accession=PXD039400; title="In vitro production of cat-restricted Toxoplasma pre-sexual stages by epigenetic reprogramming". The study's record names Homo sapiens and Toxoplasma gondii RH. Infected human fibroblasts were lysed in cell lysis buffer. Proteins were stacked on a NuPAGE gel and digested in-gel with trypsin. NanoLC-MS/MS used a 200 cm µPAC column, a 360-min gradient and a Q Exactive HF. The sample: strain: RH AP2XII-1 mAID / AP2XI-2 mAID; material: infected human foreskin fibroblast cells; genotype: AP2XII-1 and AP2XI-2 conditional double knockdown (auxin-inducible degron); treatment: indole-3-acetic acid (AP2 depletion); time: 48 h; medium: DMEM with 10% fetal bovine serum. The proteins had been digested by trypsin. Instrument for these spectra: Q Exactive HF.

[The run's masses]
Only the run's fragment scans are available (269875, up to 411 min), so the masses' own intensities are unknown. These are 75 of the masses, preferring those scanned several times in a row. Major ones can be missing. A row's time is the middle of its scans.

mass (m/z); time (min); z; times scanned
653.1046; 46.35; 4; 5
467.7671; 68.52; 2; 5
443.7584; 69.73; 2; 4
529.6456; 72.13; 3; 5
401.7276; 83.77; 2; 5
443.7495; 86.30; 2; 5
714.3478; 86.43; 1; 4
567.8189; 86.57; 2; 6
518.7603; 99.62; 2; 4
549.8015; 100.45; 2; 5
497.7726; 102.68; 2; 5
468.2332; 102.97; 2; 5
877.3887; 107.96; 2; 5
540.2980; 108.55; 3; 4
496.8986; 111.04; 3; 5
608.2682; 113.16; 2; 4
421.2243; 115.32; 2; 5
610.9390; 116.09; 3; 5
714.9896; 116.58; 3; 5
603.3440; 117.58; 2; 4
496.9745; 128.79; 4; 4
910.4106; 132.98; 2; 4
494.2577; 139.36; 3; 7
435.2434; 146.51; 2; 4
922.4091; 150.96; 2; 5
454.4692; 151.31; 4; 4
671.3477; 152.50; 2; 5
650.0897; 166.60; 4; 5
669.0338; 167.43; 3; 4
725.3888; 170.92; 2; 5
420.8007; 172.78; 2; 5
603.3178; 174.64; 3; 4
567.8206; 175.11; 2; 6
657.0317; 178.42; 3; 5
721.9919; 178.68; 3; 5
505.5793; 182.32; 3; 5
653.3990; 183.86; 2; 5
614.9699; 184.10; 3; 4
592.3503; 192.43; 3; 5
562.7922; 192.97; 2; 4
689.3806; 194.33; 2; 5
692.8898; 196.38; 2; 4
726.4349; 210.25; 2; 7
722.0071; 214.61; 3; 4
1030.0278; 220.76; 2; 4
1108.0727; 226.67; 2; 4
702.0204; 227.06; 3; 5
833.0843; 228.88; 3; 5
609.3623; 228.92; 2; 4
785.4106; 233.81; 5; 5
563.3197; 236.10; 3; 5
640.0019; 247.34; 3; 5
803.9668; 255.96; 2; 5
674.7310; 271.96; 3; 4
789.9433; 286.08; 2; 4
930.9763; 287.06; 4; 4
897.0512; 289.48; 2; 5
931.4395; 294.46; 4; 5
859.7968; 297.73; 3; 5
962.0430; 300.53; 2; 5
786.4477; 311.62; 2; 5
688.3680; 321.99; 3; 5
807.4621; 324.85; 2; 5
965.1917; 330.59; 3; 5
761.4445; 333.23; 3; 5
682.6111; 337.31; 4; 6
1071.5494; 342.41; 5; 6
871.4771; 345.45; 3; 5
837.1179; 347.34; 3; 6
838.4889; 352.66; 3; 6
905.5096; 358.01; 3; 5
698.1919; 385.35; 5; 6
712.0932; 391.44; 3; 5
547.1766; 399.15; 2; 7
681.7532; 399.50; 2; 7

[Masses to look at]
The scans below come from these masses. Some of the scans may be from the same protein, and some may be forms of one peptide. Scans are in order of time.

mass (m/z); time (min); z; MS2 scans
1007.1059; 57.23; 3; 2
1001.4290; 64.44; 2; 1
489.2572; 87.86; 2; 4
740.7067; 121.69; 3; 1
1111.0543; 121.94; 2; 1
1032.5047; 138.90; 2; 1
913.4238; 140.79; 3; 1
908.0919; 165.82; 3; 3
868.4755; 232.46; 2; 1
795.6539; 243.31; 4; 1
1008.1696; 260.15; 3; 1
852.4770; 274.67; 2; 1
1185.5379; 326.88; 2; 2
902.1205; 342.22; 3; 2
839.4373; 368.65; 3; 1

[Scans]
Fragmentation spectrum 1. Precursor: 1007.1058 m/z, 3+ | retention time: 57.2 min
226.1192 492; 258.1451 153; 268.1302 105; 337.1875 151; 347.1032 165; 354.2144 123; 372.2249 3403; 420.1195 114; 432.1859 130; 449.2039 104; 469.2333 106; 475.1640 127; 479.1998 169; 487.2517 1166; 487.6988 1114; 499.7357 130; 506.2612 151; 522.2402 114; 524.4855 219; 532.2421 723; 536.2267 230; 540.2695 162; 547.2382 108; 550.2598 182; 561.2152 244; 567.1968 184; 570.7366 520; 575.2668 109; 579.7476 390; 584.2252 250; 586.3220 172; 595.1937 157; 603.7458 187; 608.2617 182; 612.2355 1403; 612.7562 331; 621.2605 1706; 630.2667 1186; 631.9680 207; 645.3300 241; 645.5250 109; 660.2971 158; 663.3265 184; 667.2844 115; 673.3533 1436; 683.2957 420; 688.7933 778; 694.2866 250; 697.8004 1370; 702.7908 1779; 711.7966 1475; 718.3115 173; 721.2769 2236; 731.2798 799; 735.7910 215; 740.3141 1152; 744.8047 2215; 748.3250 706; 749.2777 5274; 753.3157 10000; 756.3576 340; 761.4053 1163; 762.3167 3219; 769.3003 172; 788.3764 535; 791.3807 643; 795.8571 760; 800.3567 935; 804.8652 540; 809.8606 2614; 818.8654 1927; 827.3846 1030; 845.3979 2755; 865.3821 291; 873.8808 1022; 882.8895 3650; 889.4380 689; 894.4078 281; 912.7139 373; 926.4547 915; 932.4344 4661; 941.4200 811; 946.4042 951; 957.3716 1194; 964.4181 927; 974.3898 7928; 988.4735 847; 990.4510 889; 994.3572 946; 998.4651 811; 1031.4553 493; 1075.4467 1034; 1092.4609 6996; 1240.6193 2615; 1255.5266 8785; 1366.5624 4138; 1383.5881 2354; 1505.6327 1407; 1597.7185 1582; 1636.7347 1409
Suggested sequence: C[Carbamidomethyl]GEQHHPQPSTYTLQYC[Carbamidomethyl]SGDSVDPQK (confidence 0.99)
Protein: SAG-3 (E2IPQ4, Toxoplasma gondii)
Marked peaks: 226.12 -> int PQ, 258.15 -> y(2)-NH3+, 347.10 -> b(3)+, 354.21 -> y(3)-H2O+, 372.22 -> y(3)+, 420.12 -> int C[Carbamidomethyl]SGD, 449.20 -> int PSTY, 475.16 -> b(4)+, 487.25 -> y(4)+, 487.70 -> b(8)++, 506.26 -> int YTLQ, 536.23 -> b(9)++, 570.74 -> b(10)-H2O++, 579.75 -> b(10)++, 586.32 -> y(5)+, 595.19 -> b(5)-NH3+, 621.26 -> b(11)-H2O++, 630.27 -> b(11)++, 673.35 -> y(6)+, 683.30 -> y(12)-H2O++, 702.79 -> b(12)-H2O++, 711.80 -> b(12)++, 731.28 -> b(6)-H2O+, 749.28 -> b(6)+, 753.32 -> b(13)-H2O++, 762.32 -> b(13)++, 788.38 -> y(7)+, 809.86 -> b(14)-H2O++, 818.87 -> b(14)++, 827.38 -> y(8)-H2O+, 845.40 -> y(8)+, 873.88 -> b(15)-H2O++, 882.89 -> b(15)++, 932.43 -> y(9)+, 957.37 -> b(8)-NH3+, 964.42 -> b(16)++, 974.39 -> b(8)+, 1075.45 -> y(10)-NH3+, 1092.46 -> y(10)+, 1255.53 -> y(11)+, 1366.56 -> y(12)-NH3+, 1383.59 -> y(12)+, 1505.63 -> b(13)-H2O+, 1597.72 -> y(14)+, 1636.73 -> b(14)+

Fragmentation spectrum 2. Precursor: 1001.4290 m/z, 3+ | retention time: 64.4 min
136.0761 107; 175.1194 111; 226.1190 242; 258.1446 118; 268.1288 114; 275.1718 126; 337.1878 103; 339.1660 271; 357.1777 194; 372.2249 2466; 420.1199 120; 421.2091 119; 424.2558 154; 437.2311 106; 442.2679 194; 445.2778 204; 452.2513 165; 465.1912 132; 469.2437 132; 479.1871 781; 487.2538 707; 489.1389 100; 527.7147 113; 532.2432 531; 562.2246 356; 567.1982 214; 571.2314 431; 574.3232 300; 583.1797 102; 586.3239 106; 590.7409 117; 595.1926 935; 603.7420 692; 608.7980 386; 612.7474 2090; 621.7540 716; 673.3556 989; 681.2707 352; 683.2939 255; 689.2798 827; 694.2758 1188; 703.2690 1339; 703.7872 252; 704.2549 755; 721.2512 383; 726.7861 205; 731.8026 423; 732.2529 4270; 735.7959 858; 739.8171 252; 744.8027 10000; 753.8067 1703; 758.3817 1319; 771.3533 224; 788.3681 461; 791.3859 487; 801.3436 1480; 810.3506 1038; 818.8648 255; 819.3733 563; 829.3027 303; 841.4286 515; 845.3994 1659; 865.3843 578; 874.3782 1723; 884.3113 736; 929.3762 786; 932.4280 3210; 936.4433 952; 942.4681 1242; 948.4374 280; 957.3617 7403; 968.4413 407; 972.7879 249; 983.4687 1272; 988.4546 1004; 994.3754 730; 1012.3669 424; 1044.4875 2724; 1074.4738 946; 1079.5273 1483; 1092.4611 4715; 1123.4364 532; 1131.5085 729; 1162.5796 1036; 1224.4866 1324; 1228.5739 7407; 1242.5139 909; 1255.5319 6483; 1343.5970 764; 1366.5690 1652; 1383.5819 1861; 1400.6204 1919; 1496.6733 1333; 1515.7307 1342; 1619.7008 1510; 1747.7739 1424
Compared with scan 1, this peptide measures about 17.03 Da lighter. Shared peaks include that scan's y(5)+, y(6)+, y(7)+, y(8)+, y(9)+, y(10)+, y(11)+ and y(12)+. Shifted by that mass, divided by the ion's charge: that scan's b(6)+ to 732.25, b(8)+ to 957.36, b(8)++ to 479.19, b(9)++ to 527.71, b(10)++ to 571.23.
Suggested sequence: C[Pyro-carbamidomethyl]GEQHHPQPSTYTLQYC[Carbamidomethyl]SGDSVDPQK (confidence 0.70)
Protein: SAG-3 (E2IPQ4, Toxoplasma gondii), if the peptide is right
Marked peaks: 136.08 -> immonium Y, 226.12 -> int PQ, 258.14 -> y(2)-NH3+, 275.17 -> y(2)+, 372.22 -> y(3)+, 420.12 -> int C[Carbamidomethyl]SGD, 469.24 -> y(4)-H2O+, 479.19 -> b(8)++, 487.25 -> y(4)+, 527.71 -> b(9)++, 562.22 -> b(10)-H2O++, 567.20 -> a(5)+, 571.23 -> b(10)++, 586.32 -> y(5)+, 595.19 -> b(5)+, 612.75 -> b(11)-H2O++, 621.75 -> b(11)++, 673.36 -> y(6)+, 683.29 -> y(12)-H2O++, 694.28 -> b(12)-H2O++, 704.25 -> a(6)+, 732.25 -> b(6)+, 744.80 -> b(13)-H2O++, 753.81 -> b(13)++, 771.35 -> y(7)-NH3+, 788.37 -> y(7)+, 801.34 -> b(14)-H2O++, 810.35 -> b(14)++, 829.30 -> b(7)+, 845.40 -> y(8)+, 865.38 -> b(15)-H2O++, 874.38 -> b(15)++, 929.38 -> a(8)+, 932.43 -> y(9)+, 957.36 -> b(8)+, 1092.46 -> y(10)+, 1123.44 -> b(10)-H2O+, 1224.49 -> b(11)-H2O+, 1242.51 -> b(11)+, 1255.53 -> y(11)+, 1366.57 -> y(12)-NH3+, 1383.58 -> y(12)+, 1496.67 -> y(13)+, 1619.70 -> b(14)+, 1747.77 -> b(15)+

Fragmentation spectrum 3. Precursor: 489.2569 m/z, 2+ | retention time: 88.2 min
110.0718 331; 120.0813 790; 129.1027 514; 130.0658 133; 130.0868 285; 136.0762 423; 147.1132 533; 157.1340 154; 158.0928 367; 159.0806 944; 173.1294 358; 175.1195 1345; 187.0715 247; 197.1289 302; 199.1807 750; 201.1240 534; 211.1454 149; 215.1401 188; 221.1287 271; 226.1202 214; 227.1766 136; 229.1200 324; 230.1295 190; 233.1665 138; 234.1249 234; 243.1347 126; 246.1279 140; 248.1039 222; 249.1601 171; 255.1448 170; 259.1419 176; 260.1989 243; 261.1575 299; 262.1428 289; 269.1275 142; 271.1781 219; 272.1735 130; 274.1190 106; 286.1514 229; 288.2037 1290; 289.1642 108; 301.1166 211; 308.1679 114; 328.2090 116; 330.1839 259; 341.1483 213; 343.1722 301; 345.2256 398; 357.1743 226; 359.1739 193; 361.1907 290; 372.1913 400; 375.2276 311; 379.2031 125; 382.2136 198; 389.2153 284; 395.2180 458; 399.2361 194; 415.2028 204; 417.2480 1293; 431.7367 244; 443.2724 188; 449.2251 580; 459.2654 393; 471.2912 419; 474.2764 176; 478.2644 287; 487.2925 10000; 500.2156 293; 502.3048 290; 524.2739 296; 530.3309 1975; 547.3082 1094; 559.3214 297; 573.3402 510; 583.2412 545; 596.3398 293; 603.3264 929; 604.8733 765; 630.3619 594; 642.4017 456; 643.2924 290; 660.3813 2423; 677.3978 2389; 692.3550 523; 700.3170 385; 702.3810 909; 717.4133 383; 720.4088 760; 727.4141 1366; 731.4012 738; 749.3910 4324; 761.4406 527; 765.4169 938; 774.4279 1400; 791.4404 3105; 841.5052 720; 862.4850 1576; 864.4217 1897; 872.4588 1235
Suggested sequence: DANFIEIR (confidence 0.99)
Protein: SAG-3 (E2IPQ4, Toxoplasma gondii)
Marked peaks: 120.08 -> immonium F, 158.09 -> y(1)-NH3+, 175.12 -> y(1)+, 187.07 -> b(2)+, 271.18 -> y(2)-NH3+, 288.20 -> y(2)+, 301.12 -> b(3)+, 399.24 -> y(3)-H2O+, 417.25 -> y(3)+, 431.74 -> y(7)++, 530.33 -> y(4)+, 660.38 -> y(5)-NH3+, 677.40 -> y(5)+, 774.43 -> y(6)-NH3+, 791.44 -> y(6)+, 862.49 -> y(7)+

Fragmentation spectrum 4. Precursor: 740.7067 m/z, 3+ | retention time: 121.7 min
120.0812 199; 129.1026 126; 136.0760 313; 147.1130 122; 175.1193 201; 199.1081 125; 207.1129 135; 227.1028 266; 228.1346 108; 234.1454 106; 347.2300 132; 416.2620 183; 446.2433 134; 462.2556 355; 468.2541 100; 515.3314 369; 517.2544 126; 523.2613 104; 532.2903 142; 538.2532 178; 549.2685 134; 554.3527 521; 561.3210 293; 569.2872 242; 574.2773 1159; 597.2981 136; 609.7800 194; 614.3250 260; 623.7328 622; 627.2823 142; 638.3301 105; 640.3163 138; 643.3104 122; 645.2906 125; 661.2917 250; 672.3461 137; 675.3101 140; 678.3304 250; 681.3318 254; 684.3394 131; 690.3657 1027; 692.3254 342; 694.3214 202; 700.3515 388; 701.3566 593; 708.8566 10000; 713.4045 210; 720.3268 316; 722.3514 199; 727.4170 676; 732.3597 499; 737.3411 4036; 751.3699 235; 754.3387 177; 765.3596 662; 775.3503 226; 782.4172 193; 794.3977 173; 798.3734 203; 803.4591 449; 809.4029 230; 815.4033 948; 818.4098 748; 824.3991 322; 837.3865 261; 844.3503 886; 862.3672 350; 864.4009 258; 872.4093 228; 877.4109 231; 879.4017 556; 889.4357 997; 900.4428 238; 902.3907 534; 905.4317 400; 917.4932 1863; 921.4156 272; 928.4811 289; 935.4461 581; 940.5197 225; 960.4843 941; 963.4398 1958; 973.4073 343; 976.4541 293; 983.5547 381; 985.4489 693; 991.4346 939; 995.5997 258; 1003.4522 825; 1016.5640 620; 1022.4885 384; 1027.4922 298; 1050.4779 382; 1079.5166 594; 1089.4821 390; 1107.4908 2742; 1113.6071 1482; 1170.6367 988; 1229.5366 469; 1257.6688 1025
Suggested sequence: RVTC[Carbamidomethyl]GYPESGPVNLEVDLSK (confidence 0.99)
Protein: SAG-3 (E2IPQ4, Toxoplasma gondii)
Marked peaks: 120.08 -> b(2)-NH3++, 129.10 -> y(1)-H2O+, 136.08 -> immonium Y, 147.11 -> y(1)+, 234.15 -> y(2)+, 347.23 -> y(3)+, 462.26 -> y(4)+, 517.25 -> b(4)+, 561.32 -> y(5)+, 574.28 -> b(5)+, 643.31 -> b(12)-H2O++, 690.37 -> y(6)+, 737.34 -> b(6)+, 803.46 -> y(7)+, 815.40 -> y(15)-NH3++, 917.49 -> y(8)+, 935.45 -> a(8)+, 963.44 -> b(8)+, 1016.56 -> y(9)+, 1050.48 -> b(9)+, 1089.48 -> b(10)-H2O+, 1107.49 -> b(10)+, 1113.61 -> y(10)+, 1170.64 -> y(11)+, 1257.67 -> y(12)+
Apparently also in the isolation window: IFC[Carbamidomethyl]MHGGLSPELNSM[Oxidation]DQIR (3+), giving 175.12 -> y(1)+, 416.26 -> y(3)+, 765.36 -> y(6)+, 879.40 -> y(7)+, 1003.45 -> b(9)+

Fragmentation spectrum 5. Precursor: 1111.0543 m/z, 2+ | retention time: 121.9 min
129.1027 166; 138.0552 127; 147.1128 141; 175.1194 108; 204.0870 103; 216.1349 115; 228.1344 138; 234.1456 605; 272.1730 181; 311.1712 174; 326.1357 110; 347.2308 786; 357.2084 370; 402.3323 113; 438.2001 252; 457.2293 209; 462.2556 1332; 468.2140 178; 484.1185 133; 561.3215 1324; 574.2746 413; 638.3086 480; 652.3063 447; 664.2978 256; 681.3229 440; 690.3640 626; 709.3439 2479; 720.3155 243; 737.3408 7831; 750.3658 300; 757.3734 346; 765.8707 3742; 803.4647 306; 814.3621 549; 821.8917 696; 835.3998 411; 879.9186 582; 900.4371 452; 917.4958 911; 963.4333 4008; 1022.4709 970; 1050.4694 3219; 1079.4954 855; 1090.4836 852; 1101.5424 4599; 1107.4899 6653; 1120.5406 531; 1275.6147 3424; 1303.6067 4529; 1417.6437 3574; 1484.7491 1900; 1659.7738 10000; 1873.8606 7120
Suggested sequence: RVTC[Carbamidomethyl]GYPESGPVNLEVDLSK as its M+1 isotope (confidence 0.99)
Protein: SAG-3 (E2IPQ4, Toxoplasma gondii)
Marked peaks: 129.10 -> y(1)-H2O+, 147.11 -> y(1)+, 216.13 -> y(2)-H2O+, 228.13 -> int NL, 234.15 -> y(2)+, 311.17 -> int PVN, 347.23 -> y(3)+, 457.23 -> int LEVD, 462.26 -> y(4)+, 561.32 -> y(5)+, 574.27 -> b(5)+, 652.31 -> b(12)++, 690.36 -> y(6)+, 709.34 -> a(6)+, 720.32 -> b(6)-NH3+, 737.34 -> b(6)+, 765.87 -> b(14)++, 803.46 -> y(7)+, 821.89 -> b(15)-NH3++, 879.92 -> b(16)++, 917.50 -> y(8)+, 963.43 -> b(8)+, 1022.47 -> a(9)+, 1050.47 -> b(9)+, 1079.50 -> a(10)+, 1101.54 -> prec-H2O++, 1107.49 -> b(10)+, 1275.61 -> a(12)+, 1303.61 -> b(12)+, 1417.64 -> b(13)+, 1659.77 -> b(15)+, 1873.86 -> b(17)+

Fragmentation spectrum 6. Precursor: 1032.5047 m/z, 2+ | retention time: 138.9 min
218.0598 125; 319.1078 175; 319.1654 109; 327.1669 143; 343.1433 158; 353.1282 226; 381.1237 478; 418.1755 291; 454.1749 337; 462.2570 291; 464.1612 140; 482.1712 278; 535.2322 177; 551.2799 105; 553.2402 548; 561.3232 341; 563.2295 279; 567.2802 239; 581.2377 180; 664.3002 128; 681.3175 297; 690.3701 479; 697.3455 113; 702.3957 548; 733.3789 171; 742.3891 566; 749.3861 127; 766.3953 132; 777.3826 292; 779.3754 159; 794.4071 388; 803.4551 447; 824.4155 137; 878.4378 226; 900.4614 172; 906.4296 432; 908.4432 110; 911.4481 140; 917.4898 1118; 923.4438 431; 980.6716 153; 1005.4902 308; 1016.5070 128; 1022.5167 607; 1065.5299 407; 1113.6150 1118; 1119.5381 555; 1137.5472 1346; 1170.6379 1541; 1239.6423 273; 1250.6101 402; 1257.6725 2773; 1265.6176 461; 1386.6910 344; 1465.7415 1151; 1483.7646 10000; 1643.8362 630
Relative to scan 4, the neutral mass is about 156.10 Da lighter. Recurring here: that scan's y(4)+, y(5)+, y(6)+, y(7)+, y(8)+, y(10)+, y(11)+ and y(12)+. Moved by the same mass: that scan's b(5)+ to 418.18 (b(4)+ here), b(6)+ to 581.24 (b(5)+ here).
Suggested sequence: VTC[Carbamidomethyl]GYPESGPVNLEVDLSK (confidence 0.99)
Protein: SAG-3 (E2IPQ4, Toxoplasma gondii)
Marked peaks: 218.06 -> int C[Carbamidomethyl]G, 319.11 -> int TC[Carbamidomethyl]G, 343.14 -> b(3)-H2O+, 381.12 -> int C[Carbamidomethyl]GY, 418.18 -> b(4)+, 462.26 -> y(4)+, 482.17 -> int TC[Carbamidomethyl]GY, 553.24 -> a(5)+, 561.32 -> y(5)+, 563.23 -> b(5)-H2O+, 567.28 -> int PESGPV, 581.24 -> b(5)+, 690.37 -> y(6)+, 733.38 -> y(14)-H2O++, 742.39 -> y(14)++, 803.46 -> y(7)+, 900.46 -> y(8)-NH3+, 917.49 -> y(8)+, 923.44 -> y(17)-H2O++, 1113.62 -> y(10)+, 1170.64 -> y(11)+, 1239.64 -> y(12)-H2O+, 1257.67 -> y(12)+, 1386.69 -> y(13)+, 1465.74 -> y(14)-H2O+, 1483.76 -> y(14)+

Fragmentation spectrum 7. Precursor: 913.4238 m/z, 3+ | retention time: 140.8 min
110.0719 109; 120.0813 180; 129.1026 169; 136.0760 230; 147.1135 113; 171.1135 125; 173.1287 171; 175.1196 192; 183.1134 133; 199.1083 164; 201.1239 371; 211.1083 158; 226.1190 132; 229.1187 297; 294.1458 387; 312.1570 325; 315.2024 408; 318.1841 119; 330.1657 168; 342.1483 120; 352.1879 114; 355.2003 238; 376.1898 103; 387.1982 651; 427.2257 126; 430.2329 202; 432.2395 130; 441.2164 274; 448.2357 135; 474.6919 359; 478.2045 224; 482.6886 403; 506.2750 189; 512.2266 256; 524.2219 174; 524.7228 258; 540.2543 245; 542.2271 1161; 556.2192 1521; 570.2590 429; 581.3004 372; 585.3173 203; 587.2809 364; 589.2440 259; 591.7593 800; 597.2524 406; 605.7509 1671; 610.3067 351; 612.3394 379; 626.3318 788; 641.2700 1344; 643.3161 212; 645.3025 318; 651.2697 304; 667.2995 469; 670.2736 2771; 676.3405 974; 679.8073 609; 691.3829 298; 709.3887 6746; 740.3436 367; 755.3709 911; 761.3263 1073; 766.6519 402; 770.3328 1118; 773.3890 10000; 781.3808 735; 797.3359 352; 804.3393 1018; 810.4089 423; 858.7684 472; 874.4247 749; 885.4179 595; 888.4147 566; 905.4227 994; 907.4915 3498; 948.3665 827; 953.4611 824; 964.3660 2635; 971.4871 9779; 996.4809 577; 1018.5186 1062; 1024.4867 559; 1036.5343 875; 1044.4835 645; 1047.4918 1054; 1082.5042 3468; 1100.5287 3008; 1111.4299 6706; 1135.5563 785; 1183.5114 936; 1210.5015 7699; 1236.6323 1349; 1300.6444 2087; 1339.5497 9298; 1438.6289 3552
Suggested sequence: YPNHEYC[Carbamidomethyl]FVEVTVEPTPPM[Oxidation]VEGK (confidence 0.99)
Protein: SAG-3 (E2IPQ4, Toxoplasma gondii)
Marked peaks: 110.07 -> immonium H, 120.08 -> immonium F, 129.10 -> y(1)-H2O+, 136.08 -> immonium Y, 147.11 -> y(1)+, 171.11 -> int PT-CO, 173.13 -> int VT-CO, 183.11 -> int VT-H2O, 199.11 -> int PT, 201.12 -> int VT, 211.11 -> int VE-H2O, 229.12 -> int VE, 312.16 -> int EVT-H2O, 330.17 -> int EVT, 342.15 -> int PPM[Oxidation], 355.20 -> y(7)-CH4SO++, 376.19 -> int FVE, 387.20 -> y(7)++, 432.24 -> y(4)+, 441.22 -> int PPM[Oxidation]V, 478.20 -> int PNHE, 482.69 -> b(7)++, 512.23 -> b(4)+, 556.22 -> b(8)++, 570.26 -> int PPM[Oxidation]VE, 605.75 -> b(9)++, 612.34 -> y(6)-CH4SO+, 641.27 -> b(5)+, 670.27 -> b(10)++, 676.34 -> y(6)+, 709.39 -> y(7)-CH4SO+, 755.37 -> y(7)-H2O+, 761.33 -> b(12)-H2O++, 770.33 -> b(12)++, 773.39 -> y(7)+, 804.34 -> b(6)+, 874.42 -> y(8)+, 907.49 -> y(9)-CH4SO+, 953.46 -> y(9)-H2O+, 964.37 -> b(7)+, 971.49 -> y(9)+, 1036.53 -> y(10)-CH4SO+, 1082.50 -> y(10)-H2O+, 1100.53 -> y(10)+, 1111.43 -> b(8)+, 1210.50 -> b(9)+, 1300.64 -> y(12)+, 1339.55 -> b(10)+, 1438.63 -> b(11)+

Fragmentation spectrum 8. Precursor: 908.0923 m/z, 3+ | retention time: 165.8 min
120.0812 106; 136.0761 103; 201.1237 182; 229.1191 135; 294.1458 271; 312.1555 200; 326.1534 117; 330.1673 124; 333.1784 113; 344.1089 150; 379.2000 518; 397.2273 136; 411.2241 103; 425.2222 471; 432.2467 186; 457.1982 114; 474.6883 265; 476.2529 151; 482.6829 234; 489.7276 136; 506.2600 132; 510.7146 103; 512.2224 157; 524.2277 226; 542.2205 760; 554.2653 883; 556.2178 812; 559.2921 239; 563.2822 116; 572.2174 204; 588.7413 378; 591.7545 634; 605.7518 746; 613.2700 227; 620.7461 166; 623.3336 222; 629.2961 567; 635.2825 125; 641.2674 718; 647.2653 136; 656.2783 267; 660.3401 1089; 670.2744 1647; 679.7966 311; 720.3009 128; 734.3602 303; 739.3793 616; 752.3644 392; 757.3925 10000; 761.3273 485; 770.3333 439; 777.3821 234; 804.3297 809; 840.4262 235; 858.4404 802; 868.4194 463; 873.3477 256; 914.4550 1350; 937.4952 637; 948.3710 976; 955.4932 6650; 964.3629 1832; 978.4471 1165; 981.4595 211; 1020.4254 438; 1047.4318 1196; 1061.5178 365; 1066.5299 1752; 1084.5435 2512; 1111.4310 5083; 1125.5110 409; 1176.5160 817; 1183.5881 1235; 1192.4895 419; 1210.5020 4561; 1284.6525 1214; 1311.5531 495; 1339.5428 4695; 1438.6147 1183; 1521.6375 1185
Compared with scan 7, the neutral mass is about 15.99 Da lighter. Shared peaks include scan 7's b(8)++, b(9)+, b(9)++, b(10)+, b(10)++, b(11)+, b(12)++ and y(4)+. Moved by the same mass, divided by the ion's charge: scan 7's y(6)+ to 660.34, y(7)+ to 757.39, y(7)++ to 379.20, y(8)+ to 858.44, y(9)+ to 955.49.
Suggested sequence: YPNHEYC[Carbamidomethyl]FVEVTVEPTPPMVEGK (confidence 0.99)
Protein: SAG-3 (E2IPQ4, Toxoplasma gondii)
Marked peaks: 120.08 -> immonium F, 136.08 -> immonium Y, 201.12 -> int VT, 229.12 -> int VE, 312.16 -> int EVT-H2O, 326.15 -> int PPM, 330.17 -> int EVT, 333.18 -> y(3)+, 379.20 -> y(7)++, 425.22 -> int PPMV, 432.25 -> y(4)+, 482.68 -> b(7)++, 512.22 -> b(4)+, 554.27 -> int PPMVE, 556.22 -> b(8)++, 563.28 -> y(5)+, 605.75 -> b(9)++, 613.27 -> a(5)+, 641.27 -> b(5)+, 660.34 -> y(6)+, 670.27 -> b(10)++, 739.38 -> y(7)-H2O+, 757.39 -> y(7)+, 761.33 -> b(12)-H2O++, 770.33 -> b(12)++, 804.33 -> b(6)+, 840.43 -> y(8)-H2O+, 858.44 -> y(8)+, 955.49 -> y(9)+, 964.36 -> b(7)+, 1066.53 -> y(10)-H2O+, 1084.54 -> y(10)+, 1111.43 -> b(8)+, 1192.49 -> b(9)-H2O+, 1210.50 -> b(9)+, 1284.65 -> y(12)+, 1311.55 -> a(10)+, 1339.54 -> b(10)+, 1438.61 -> b(11)+, 1521.64 -> b(12)-H2O+

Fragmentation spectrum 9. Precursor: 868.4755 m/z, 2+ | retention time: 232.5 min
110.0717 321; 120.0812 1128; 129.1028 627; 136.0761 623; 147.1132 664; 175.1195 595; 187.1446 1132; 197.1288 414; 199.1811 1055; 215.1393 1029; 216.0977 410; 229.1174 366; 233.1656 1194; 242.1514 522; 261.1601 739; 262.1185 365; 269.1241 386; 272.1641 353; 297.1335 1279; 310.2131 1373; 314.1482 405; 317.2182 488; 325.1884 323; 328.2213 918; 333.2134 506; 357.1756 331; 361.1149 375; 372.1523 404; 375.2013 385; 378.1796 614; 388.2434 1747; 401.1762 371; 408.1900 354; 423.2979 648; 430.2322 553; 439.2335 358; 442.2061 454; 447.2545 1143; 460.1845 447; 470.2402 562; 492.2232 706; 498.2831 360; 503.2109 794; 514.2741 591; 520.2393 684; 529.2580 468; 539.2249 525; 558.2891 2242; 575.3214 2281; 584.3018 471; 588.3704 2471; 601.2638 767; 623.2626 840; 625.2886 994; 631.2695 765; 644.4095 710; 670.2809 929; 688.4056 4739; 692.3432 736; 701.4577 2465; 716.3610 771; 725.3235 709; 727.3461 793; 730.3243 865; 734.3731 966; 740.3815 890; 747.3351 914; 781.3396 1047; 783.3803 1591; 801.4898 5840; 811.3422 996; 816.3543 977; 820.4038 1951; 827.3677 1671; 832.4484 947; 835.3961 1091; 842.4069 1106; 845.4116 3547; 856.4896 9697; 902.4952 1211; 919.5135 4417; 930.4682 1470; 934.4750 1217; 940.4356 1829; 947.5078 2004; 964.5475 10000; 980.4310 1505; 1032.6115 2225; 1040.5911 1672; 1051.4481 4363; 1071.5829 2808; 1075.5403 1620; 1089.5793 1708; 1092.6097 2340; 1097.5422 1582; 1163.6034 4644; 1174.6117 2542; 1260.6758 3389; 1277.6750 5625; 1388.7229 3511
Suggested sequence: IFNTNNLW[Dioxidation]ISLAAVK (confidence 0.40)
Protein: UTP--glucose-1-phosphate uridylyltransferase (UGP2, Q16851, Homo sapiens), if the peptide is right
Marked peaks: 120.08 -> immonium F, 129.10 -> y(1)-H2O+, 147.11 -> y(1)+, 233.17 -> a(2)+, 261.16 -> b(2)+, 317.22 -> y(3)+, 375.20 -> b(3)+, 588.37 -> y(6)+, 701.46 -> y(7)+, 902.50 -> y(8)-NH3+, 919.51 -> y(8)+, 1032.61 -> y(9)+, 1260.68 -> y(11)+

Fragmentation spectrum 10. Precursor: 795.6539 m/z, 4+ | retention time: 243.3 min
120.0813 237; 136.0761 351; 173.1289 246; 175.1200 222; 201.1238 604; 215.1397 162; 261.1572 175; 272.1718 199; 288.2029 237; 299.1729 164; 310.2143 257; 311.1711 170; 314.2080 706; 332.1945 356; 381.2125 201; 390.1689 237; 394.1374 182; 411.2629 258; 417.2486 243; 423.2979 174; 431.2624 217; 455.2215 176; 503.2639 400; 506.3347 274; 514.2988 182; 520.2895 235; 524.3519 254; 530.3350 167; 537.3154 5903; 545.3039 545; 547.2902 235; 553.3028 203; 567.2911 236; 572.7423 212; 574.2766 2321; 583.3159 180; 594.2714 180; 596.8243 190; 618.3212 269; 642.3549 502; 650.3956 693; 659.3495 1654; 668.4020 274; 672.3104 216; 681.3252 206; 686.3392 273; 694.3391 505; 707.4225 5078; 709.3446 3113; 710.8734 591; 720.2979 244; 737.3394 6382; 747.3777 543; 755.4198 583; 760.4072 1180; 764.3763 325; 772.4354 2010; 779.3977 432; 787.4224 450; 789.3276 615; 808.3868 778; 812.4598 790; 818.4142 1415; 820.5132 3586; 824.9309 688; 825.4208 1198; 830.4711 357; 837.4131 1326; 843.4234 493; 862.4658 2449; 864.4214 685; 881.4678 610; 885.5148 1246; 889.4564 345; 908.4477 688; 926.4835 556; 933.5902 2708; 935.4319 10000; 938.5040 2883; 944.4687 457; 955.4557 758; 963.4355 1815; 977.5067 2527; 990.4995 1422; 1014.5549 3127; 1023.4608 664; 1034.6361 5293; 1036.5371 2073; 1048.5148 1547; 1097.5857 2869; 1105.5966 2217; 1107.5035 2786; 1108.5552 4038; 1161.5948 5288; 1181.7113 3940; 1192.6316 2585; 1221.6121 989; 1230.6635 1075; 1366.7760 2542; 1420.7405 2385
Suggested sequence: RVTC[Carbamidomethyl]GYPESGPVNLEVDLSKDANFIEIR as its M+1 isotope (confidence 0.98)
Protein: SAG-3 (E2IPQ4, Toxoplasma gondii)
Marked peaks: 120.08 -> immonium F, 136.08 -> immonium Y, 175.12 -> y(1)+, 288.20 -> y(2)+, 311.17 -> int PVN, 390.17 -> int YPE, 417.25 -> y(3)+, 530.34 -> y(4)+, 553.30 -> y(9)++, 574.28 -> b(5)+, 594.27 -> b(11)-NH3++, 596.82 -> y(10)++, 709.34 -> a(6)+, 710.87 -> y(12)++, 737.34 -> b(6)+, 760.41 -> y(13)++, 824.93 -> y(14)++, 862.47 -> y(7)+, 881.47 -> y(15)++, 938.50 -> y(16)++, 963.44 -> b(8)+, 977.51 -> y(8)+, 1036.54 -> y(18)++, 1105.60 -> y(9)+, 1107.50 -> b(10)+, 1192.63 -> y(10)+, 1221.61 -> y(22)++, 1420.74 -> y(12)+

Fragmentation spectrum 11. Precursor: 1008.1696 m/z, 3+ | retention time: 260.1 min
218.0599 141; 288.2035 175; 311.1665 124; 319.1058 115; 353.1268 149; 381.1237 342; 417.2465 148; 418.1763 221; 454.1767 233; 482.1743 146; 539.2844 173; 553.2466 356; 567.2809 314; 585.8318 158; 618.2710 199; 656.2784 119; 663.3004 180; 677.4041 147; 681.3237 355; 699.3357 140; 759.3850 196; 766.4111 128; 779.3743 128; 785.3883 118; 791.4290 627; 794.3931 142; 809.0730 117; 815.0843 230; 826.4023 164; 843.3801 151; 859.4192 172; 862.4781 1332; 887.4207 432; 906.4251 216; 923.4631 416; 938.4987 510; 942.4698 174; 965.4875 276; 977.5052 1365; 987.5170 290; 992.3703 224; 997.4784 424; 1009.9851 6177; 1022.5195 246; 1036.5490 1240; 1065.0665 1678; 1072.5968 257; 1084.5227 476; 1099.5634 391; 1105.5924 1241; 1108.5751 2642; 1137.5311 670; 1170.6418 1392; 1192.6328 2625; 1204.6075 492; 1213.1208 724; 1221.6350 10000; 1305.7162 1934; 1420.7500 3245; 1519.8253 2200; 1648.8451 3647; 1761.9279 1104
Compared with scan 6, this peptide measures about 958.49 Da heavier. Recurring here: scan 6's b(4)+. Moved by the same mass, divided by the ion's charge: that scan's y(4)+ to 1420.75 (y(12)+ here), y(5)+ to 1519.83 (y(13)+ here), y(6)+ to 1648.85 (y(14)+ here), y(7)+ to 1761.93 (y(15)+ here), y(14)++ to 1221.64 (y(22)++ here).
Suggested sequence: VTC[Carbamidomethyl]GYPESGPVNLEVDLSKDANFIEIR (confidence 0.99)
Protein: SAG-3 (E2IPQ4, Toxoplasma gondii)
Marked peaks: 218.06 -> int C[Carbamidomethyl]G, 288.20 -> y(2)+, 319.11 -> int TC[Carbamidomethyl]G, 381.12 -> int C[Carbamidomethyl]GY, 417.25 -> y(3)+, 418.18 -> b(4)+, 482.17 -> int TC[Carbamidomethyl]GY, 567.28 -> int PESGPV, 677.40 -> y(5)+, 791.43 -> y(6)+, 862.48 -> y(7)+, 938.50 -> y(16)++, 977.51 -> y(8)+, 1036.55 -> y(18)++, 1065.07 -> y(19)++, 1099.56 -> y(20)-H2O++, 1105.59 -> y(9)+, 1108.58 -> y(20)++, 1192.63 -> y(10)+, 1213.12 -> y(22)-NH3++, 1221.64 -> y(22)++, 1305.72 -> y(11)+, 1420.75 -> y(12)+, 1519.83 -> y(13)+, 1648.85 -> y(14)+, 1761.93 -> y(15)+

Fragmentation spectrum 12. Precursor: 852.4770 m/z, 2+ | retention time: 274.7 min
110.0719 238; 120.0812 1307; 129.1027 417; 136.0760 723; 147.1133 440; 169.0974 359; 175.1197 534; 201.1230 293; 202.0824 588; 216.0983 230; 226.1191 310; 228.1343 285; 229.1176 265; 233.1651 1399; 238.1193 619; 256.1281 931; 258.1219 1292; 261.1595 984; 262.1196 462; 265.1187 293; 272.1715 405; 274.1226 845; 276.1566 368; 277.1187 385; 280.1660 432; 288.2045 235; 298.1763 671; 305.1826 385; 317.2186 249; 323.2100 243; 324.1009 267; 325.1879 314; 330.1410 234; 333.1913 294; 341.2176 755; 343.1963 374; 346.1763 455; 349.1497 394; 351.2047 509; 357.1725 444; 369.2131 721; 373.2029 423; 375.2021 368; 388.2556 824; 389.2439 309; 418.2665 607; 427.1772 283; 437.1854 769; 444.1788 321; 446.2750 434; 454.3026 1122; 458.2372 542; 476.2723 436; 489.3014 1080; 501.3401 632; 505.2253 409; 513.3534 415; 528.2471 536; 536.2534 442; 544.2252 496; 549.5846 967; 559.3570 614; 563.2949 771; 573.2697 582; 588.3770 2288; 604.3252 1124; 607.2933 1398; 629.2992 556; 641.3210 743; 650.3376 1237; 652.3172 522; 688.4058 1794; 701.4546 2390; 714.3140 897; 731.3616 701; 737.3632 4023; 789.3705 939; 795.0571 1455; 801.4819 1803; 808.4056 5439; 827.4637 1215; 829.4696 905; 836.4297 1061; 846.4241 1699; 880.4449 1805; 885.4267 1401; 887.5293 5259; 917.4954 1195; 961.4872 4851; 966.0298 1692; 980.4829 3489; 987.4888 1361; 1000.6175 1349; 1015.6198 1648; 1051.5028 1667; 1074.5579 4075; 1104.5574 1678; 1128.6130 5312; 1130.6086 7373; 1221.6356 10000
Suggested sequence: IFNTNNLWISLAAVK (confidence 0.99)
Protein: UTP--glucose-1-phosphate uridylyltransferase (UGP2, Q16851, Homo sapiens)
Marked peaks: 120.08 -> immonium F, 129.10 -> y(1)-H2O+, 147.11 -> y(1)+, 233.17 -> a(2)+, 261.16 -> b(2)+, 317.22 -> y(3)+, 375.20 -> b(3)+, 388.26 -> y(4)+, 458.24 -> b(4)-H2O+, 501.34 -> y(5)+, 573.27 -> b(5)-NH3+, 588.38 -> y(6)+, 701.45 -> y(7)+, 887.53 -> y(8)+, 1000.62 -> y(9)+
Apparently also in the isolation window: APSIIFIDELDAIGTK (2+), giving 169.10 -> b(2)+, 256.13 -> b(3)+, 305.18 -> y(3)+, 369.21 -> b(4)+, 418.27 -> y(4)+, 489.30 -> y(5)+, 961.49 -> y(9)+, 1221.64 -> y(11)+

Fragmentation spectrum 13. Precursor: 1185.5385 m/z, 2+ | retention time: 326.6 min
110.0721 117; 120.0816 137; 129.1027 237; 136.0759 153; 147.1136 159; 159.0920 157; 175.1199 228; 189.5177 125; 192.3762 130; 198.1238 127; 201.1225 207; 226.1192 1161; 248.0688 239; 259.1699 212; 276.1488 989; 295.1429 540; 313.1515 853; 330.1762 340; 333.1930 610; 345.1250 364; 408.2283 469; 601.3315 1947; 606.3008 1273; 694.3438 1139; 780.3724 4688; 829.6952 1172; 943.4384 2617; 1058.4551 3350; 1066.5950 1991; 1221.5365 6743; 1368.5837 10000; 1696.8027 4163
Suggested sequence: C[Carbamidomethyl]SPQSLTNIFYDYSSSWWK as its M+1 isotope (confidence 0.98)
Protein: SAG-3 (E2IPQ4, Toxoplasma gondii)
Marked peaks: 120.08 -> immonium F, 129.10 -> y(1)-H2O+, 136.08 -> immonium Y, 147.11 -> y(1)+, 159.09 -> immonium W, 198.12 -> int PQ-CO, 201.12 -> int SL, 226.12 -> int PQ, 248.07 -> b(2)+, 295.14 -> int SPQ-H2O, 313.15 -> int SPQ, 333.19 -> y(2)+, 345.13 -> b(3)+, 606.30 -> y(4)+, 780.37 -> y(6)+, 943.44 -> y(7)+, 1058.46 -> y(8)+, 1221.54 -> y(9)+, 1368.58 -> y(10)+

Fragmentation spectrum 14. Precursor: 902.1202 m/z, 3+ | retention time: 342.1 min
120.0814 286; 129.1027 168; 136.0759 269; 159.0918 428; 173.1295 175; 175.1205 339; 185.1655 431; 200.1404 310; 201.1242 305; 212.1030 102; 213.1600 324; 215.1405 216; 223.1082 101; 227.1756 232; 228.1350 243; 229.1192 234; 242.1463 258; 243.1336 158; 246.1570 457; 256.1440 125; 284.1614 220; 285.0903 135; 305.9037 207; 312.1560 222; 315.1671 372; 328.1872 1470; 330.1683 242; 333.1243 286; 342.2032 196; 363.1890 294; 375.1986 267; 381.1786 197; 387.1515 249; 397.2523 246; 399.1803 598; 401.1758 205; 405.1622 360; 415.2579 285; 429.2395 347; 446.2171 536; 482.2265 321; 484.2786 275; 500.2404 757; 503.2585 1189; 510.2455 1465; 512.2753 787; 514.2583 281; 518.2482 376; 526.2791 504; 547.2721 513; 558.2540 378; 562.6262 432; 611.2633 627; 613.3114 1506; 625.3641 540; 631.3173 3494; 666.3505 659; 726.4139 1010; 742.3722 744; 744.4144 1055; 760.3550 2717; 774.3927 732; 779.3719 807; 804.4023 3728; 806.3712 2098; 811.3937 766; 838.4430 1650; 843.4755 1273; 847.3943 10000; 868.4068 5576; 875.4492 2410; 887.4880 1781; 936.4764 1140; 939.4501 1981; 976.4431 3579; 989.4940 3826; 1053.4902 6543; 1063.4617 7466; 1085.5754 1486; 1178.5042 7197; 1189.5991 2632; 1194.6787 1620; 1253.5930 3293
Suggested sequence: TTSDLLLVMSNLYSLNAGSLTM[Oxidation]SEK (confidence 0.99)
Protein: UTP--glucose-1-phosphate uridylyltransferase (UGP2, Q16851, Homo sapiens)
Marked peaks: 129.10 -> y(1)-H2O+, 136.08 -> immonium Y, 315.17 -> int SNL, 333.12 -> int MSN, 342.20 -> int DLL, 363.19 -> y(3)+, 387.15 -> b(4)-H2O+, 405.16 -> b(4)+, 500.24 -> b(5)-H2O+, 518.25 -> b(5)+, 547.27 -> y(5)-CH4SO+, 611.26 -> y(5)+, 613.31 -> b(6)-H2O+, 631.32 -> b(6)+, 726.41 -> b(7)-H2O+, 744.41 -> b(7)+, 811.39 -> y(7)+, 843.48 -> b(8)+, 868.41 -> y(8)+, 875.45 -> y(9)-CH4SO+, 939.45 -> y(9)+, 989.49 -> y(10)-CH4SO+, 1053.49 -> y(10)+, 1253.59 -> y(12)+

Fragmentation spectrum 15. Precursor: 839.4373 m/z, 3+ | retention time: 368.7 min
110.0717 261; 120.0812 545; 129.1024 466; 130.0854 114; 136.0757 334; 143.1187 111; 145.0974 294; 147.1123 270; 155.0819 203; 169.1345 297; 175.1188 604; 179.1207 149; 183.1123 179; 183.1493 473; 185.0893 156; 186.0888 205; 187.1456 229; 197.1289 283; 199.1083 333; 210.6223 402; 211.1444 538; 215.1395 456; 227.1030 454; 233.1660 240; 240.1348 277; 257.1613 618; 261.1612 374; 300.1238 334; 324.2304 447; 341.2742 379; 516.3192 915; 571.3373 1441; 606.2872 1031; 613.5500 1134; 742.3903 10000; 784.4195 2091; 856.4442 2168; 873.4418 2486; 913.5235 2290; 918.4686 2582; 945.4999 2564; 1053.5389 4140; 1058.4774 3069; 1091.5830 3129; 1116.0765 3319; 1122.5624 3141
Suggested sequence: no confident match

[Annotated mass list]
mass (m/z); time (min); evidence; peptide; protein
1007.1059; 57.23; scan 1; C[Carbamidomethyl]GEQHHPQPSTYTLQYC[Carbamidomethyl]SGDSVDPQK; SAG-3 (E2IPQ4)
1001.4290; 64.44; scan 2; C[Pyro-carbamidomethyl]GEQHHPQPSTYTLQYC[Carbamidomethyl]SGDSVDPQK (uncertain); SAG-3 (E2IPQ4), if the peptide is right
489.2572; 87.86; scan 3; DANFIEIR; SAG-3 (E2IPQ4)
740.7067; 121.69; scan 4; RVTC[Carbamidomethyl]GYPESGPVNLEVDLSK; SAG-3 (E2IPQ4)
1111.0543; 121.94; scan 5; RVTC[Carbamidomethyl]GYPESGPVNLEVDLSK as its M+1 isotope; SAG-3 (E2IPQ4)
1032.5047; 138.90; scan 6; VTC[Carbamidomethyl]GYPESGPVNLEVDLSK; SAG-3 (E2IPQ4)
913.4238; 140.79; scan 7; YPNHEYC[Carbamidomethyl]FVEVTVEPTPPM[Oxidation]VEGK; SAG-3 (E2IPQ4)
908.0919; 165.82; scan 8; YPNHEYC[Carbamidomethyl]FVEVTVEPTPPMVEGK; SAG-3 (E2IPQ4)
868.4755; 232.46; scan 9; IFNTNNLW[Dioxidation]ISLAAVK (only a guess); UGP2, if the peptide is right
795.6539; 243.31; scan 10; RVTC[Carbamidomethyl]GYPESGPVNLEVDLSKDANFIEIR as its M+1 isotope; SAG-3 (E2IPQ4)
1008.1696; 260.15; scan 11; VTC[Carbamidomethyl]GYPESGPVNLEVDLSKDANFIEIR; SAG-3 (E2IPQ4)
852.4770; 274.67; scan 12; IFNTNNLWISLAAVK; UGP2
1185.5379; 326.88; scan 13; C[Carbamidomethyl]SPQSLTNIFYDYSSSWWK as its M+1 isotope; SAG-3 (E2IPQ4)
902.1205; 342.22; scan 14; TTSDLLLVMSNLYSLNAGSLTM[Oxidation]SEK; UGP2
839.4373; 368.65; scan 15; unknown; -

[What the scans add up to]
- Scans 1, 3, 4, 5, 6, 7, 8, 10, 11 and 13: 8 peptides of SAG-3 (E2IPQ4, Toxoplasma gondii). These scans cover residues 186-281 of its 385 residues. Scan 2 may belong here too.
- Scans 12 and 14: 2 peptides of UTP--glucose-1-phosphate uridylyltransferase (UGP2, Q16851, Homo sapiens). These scans cover residues 326-340 and 397-421 of its 508 residues. Scan 9 may belong here too.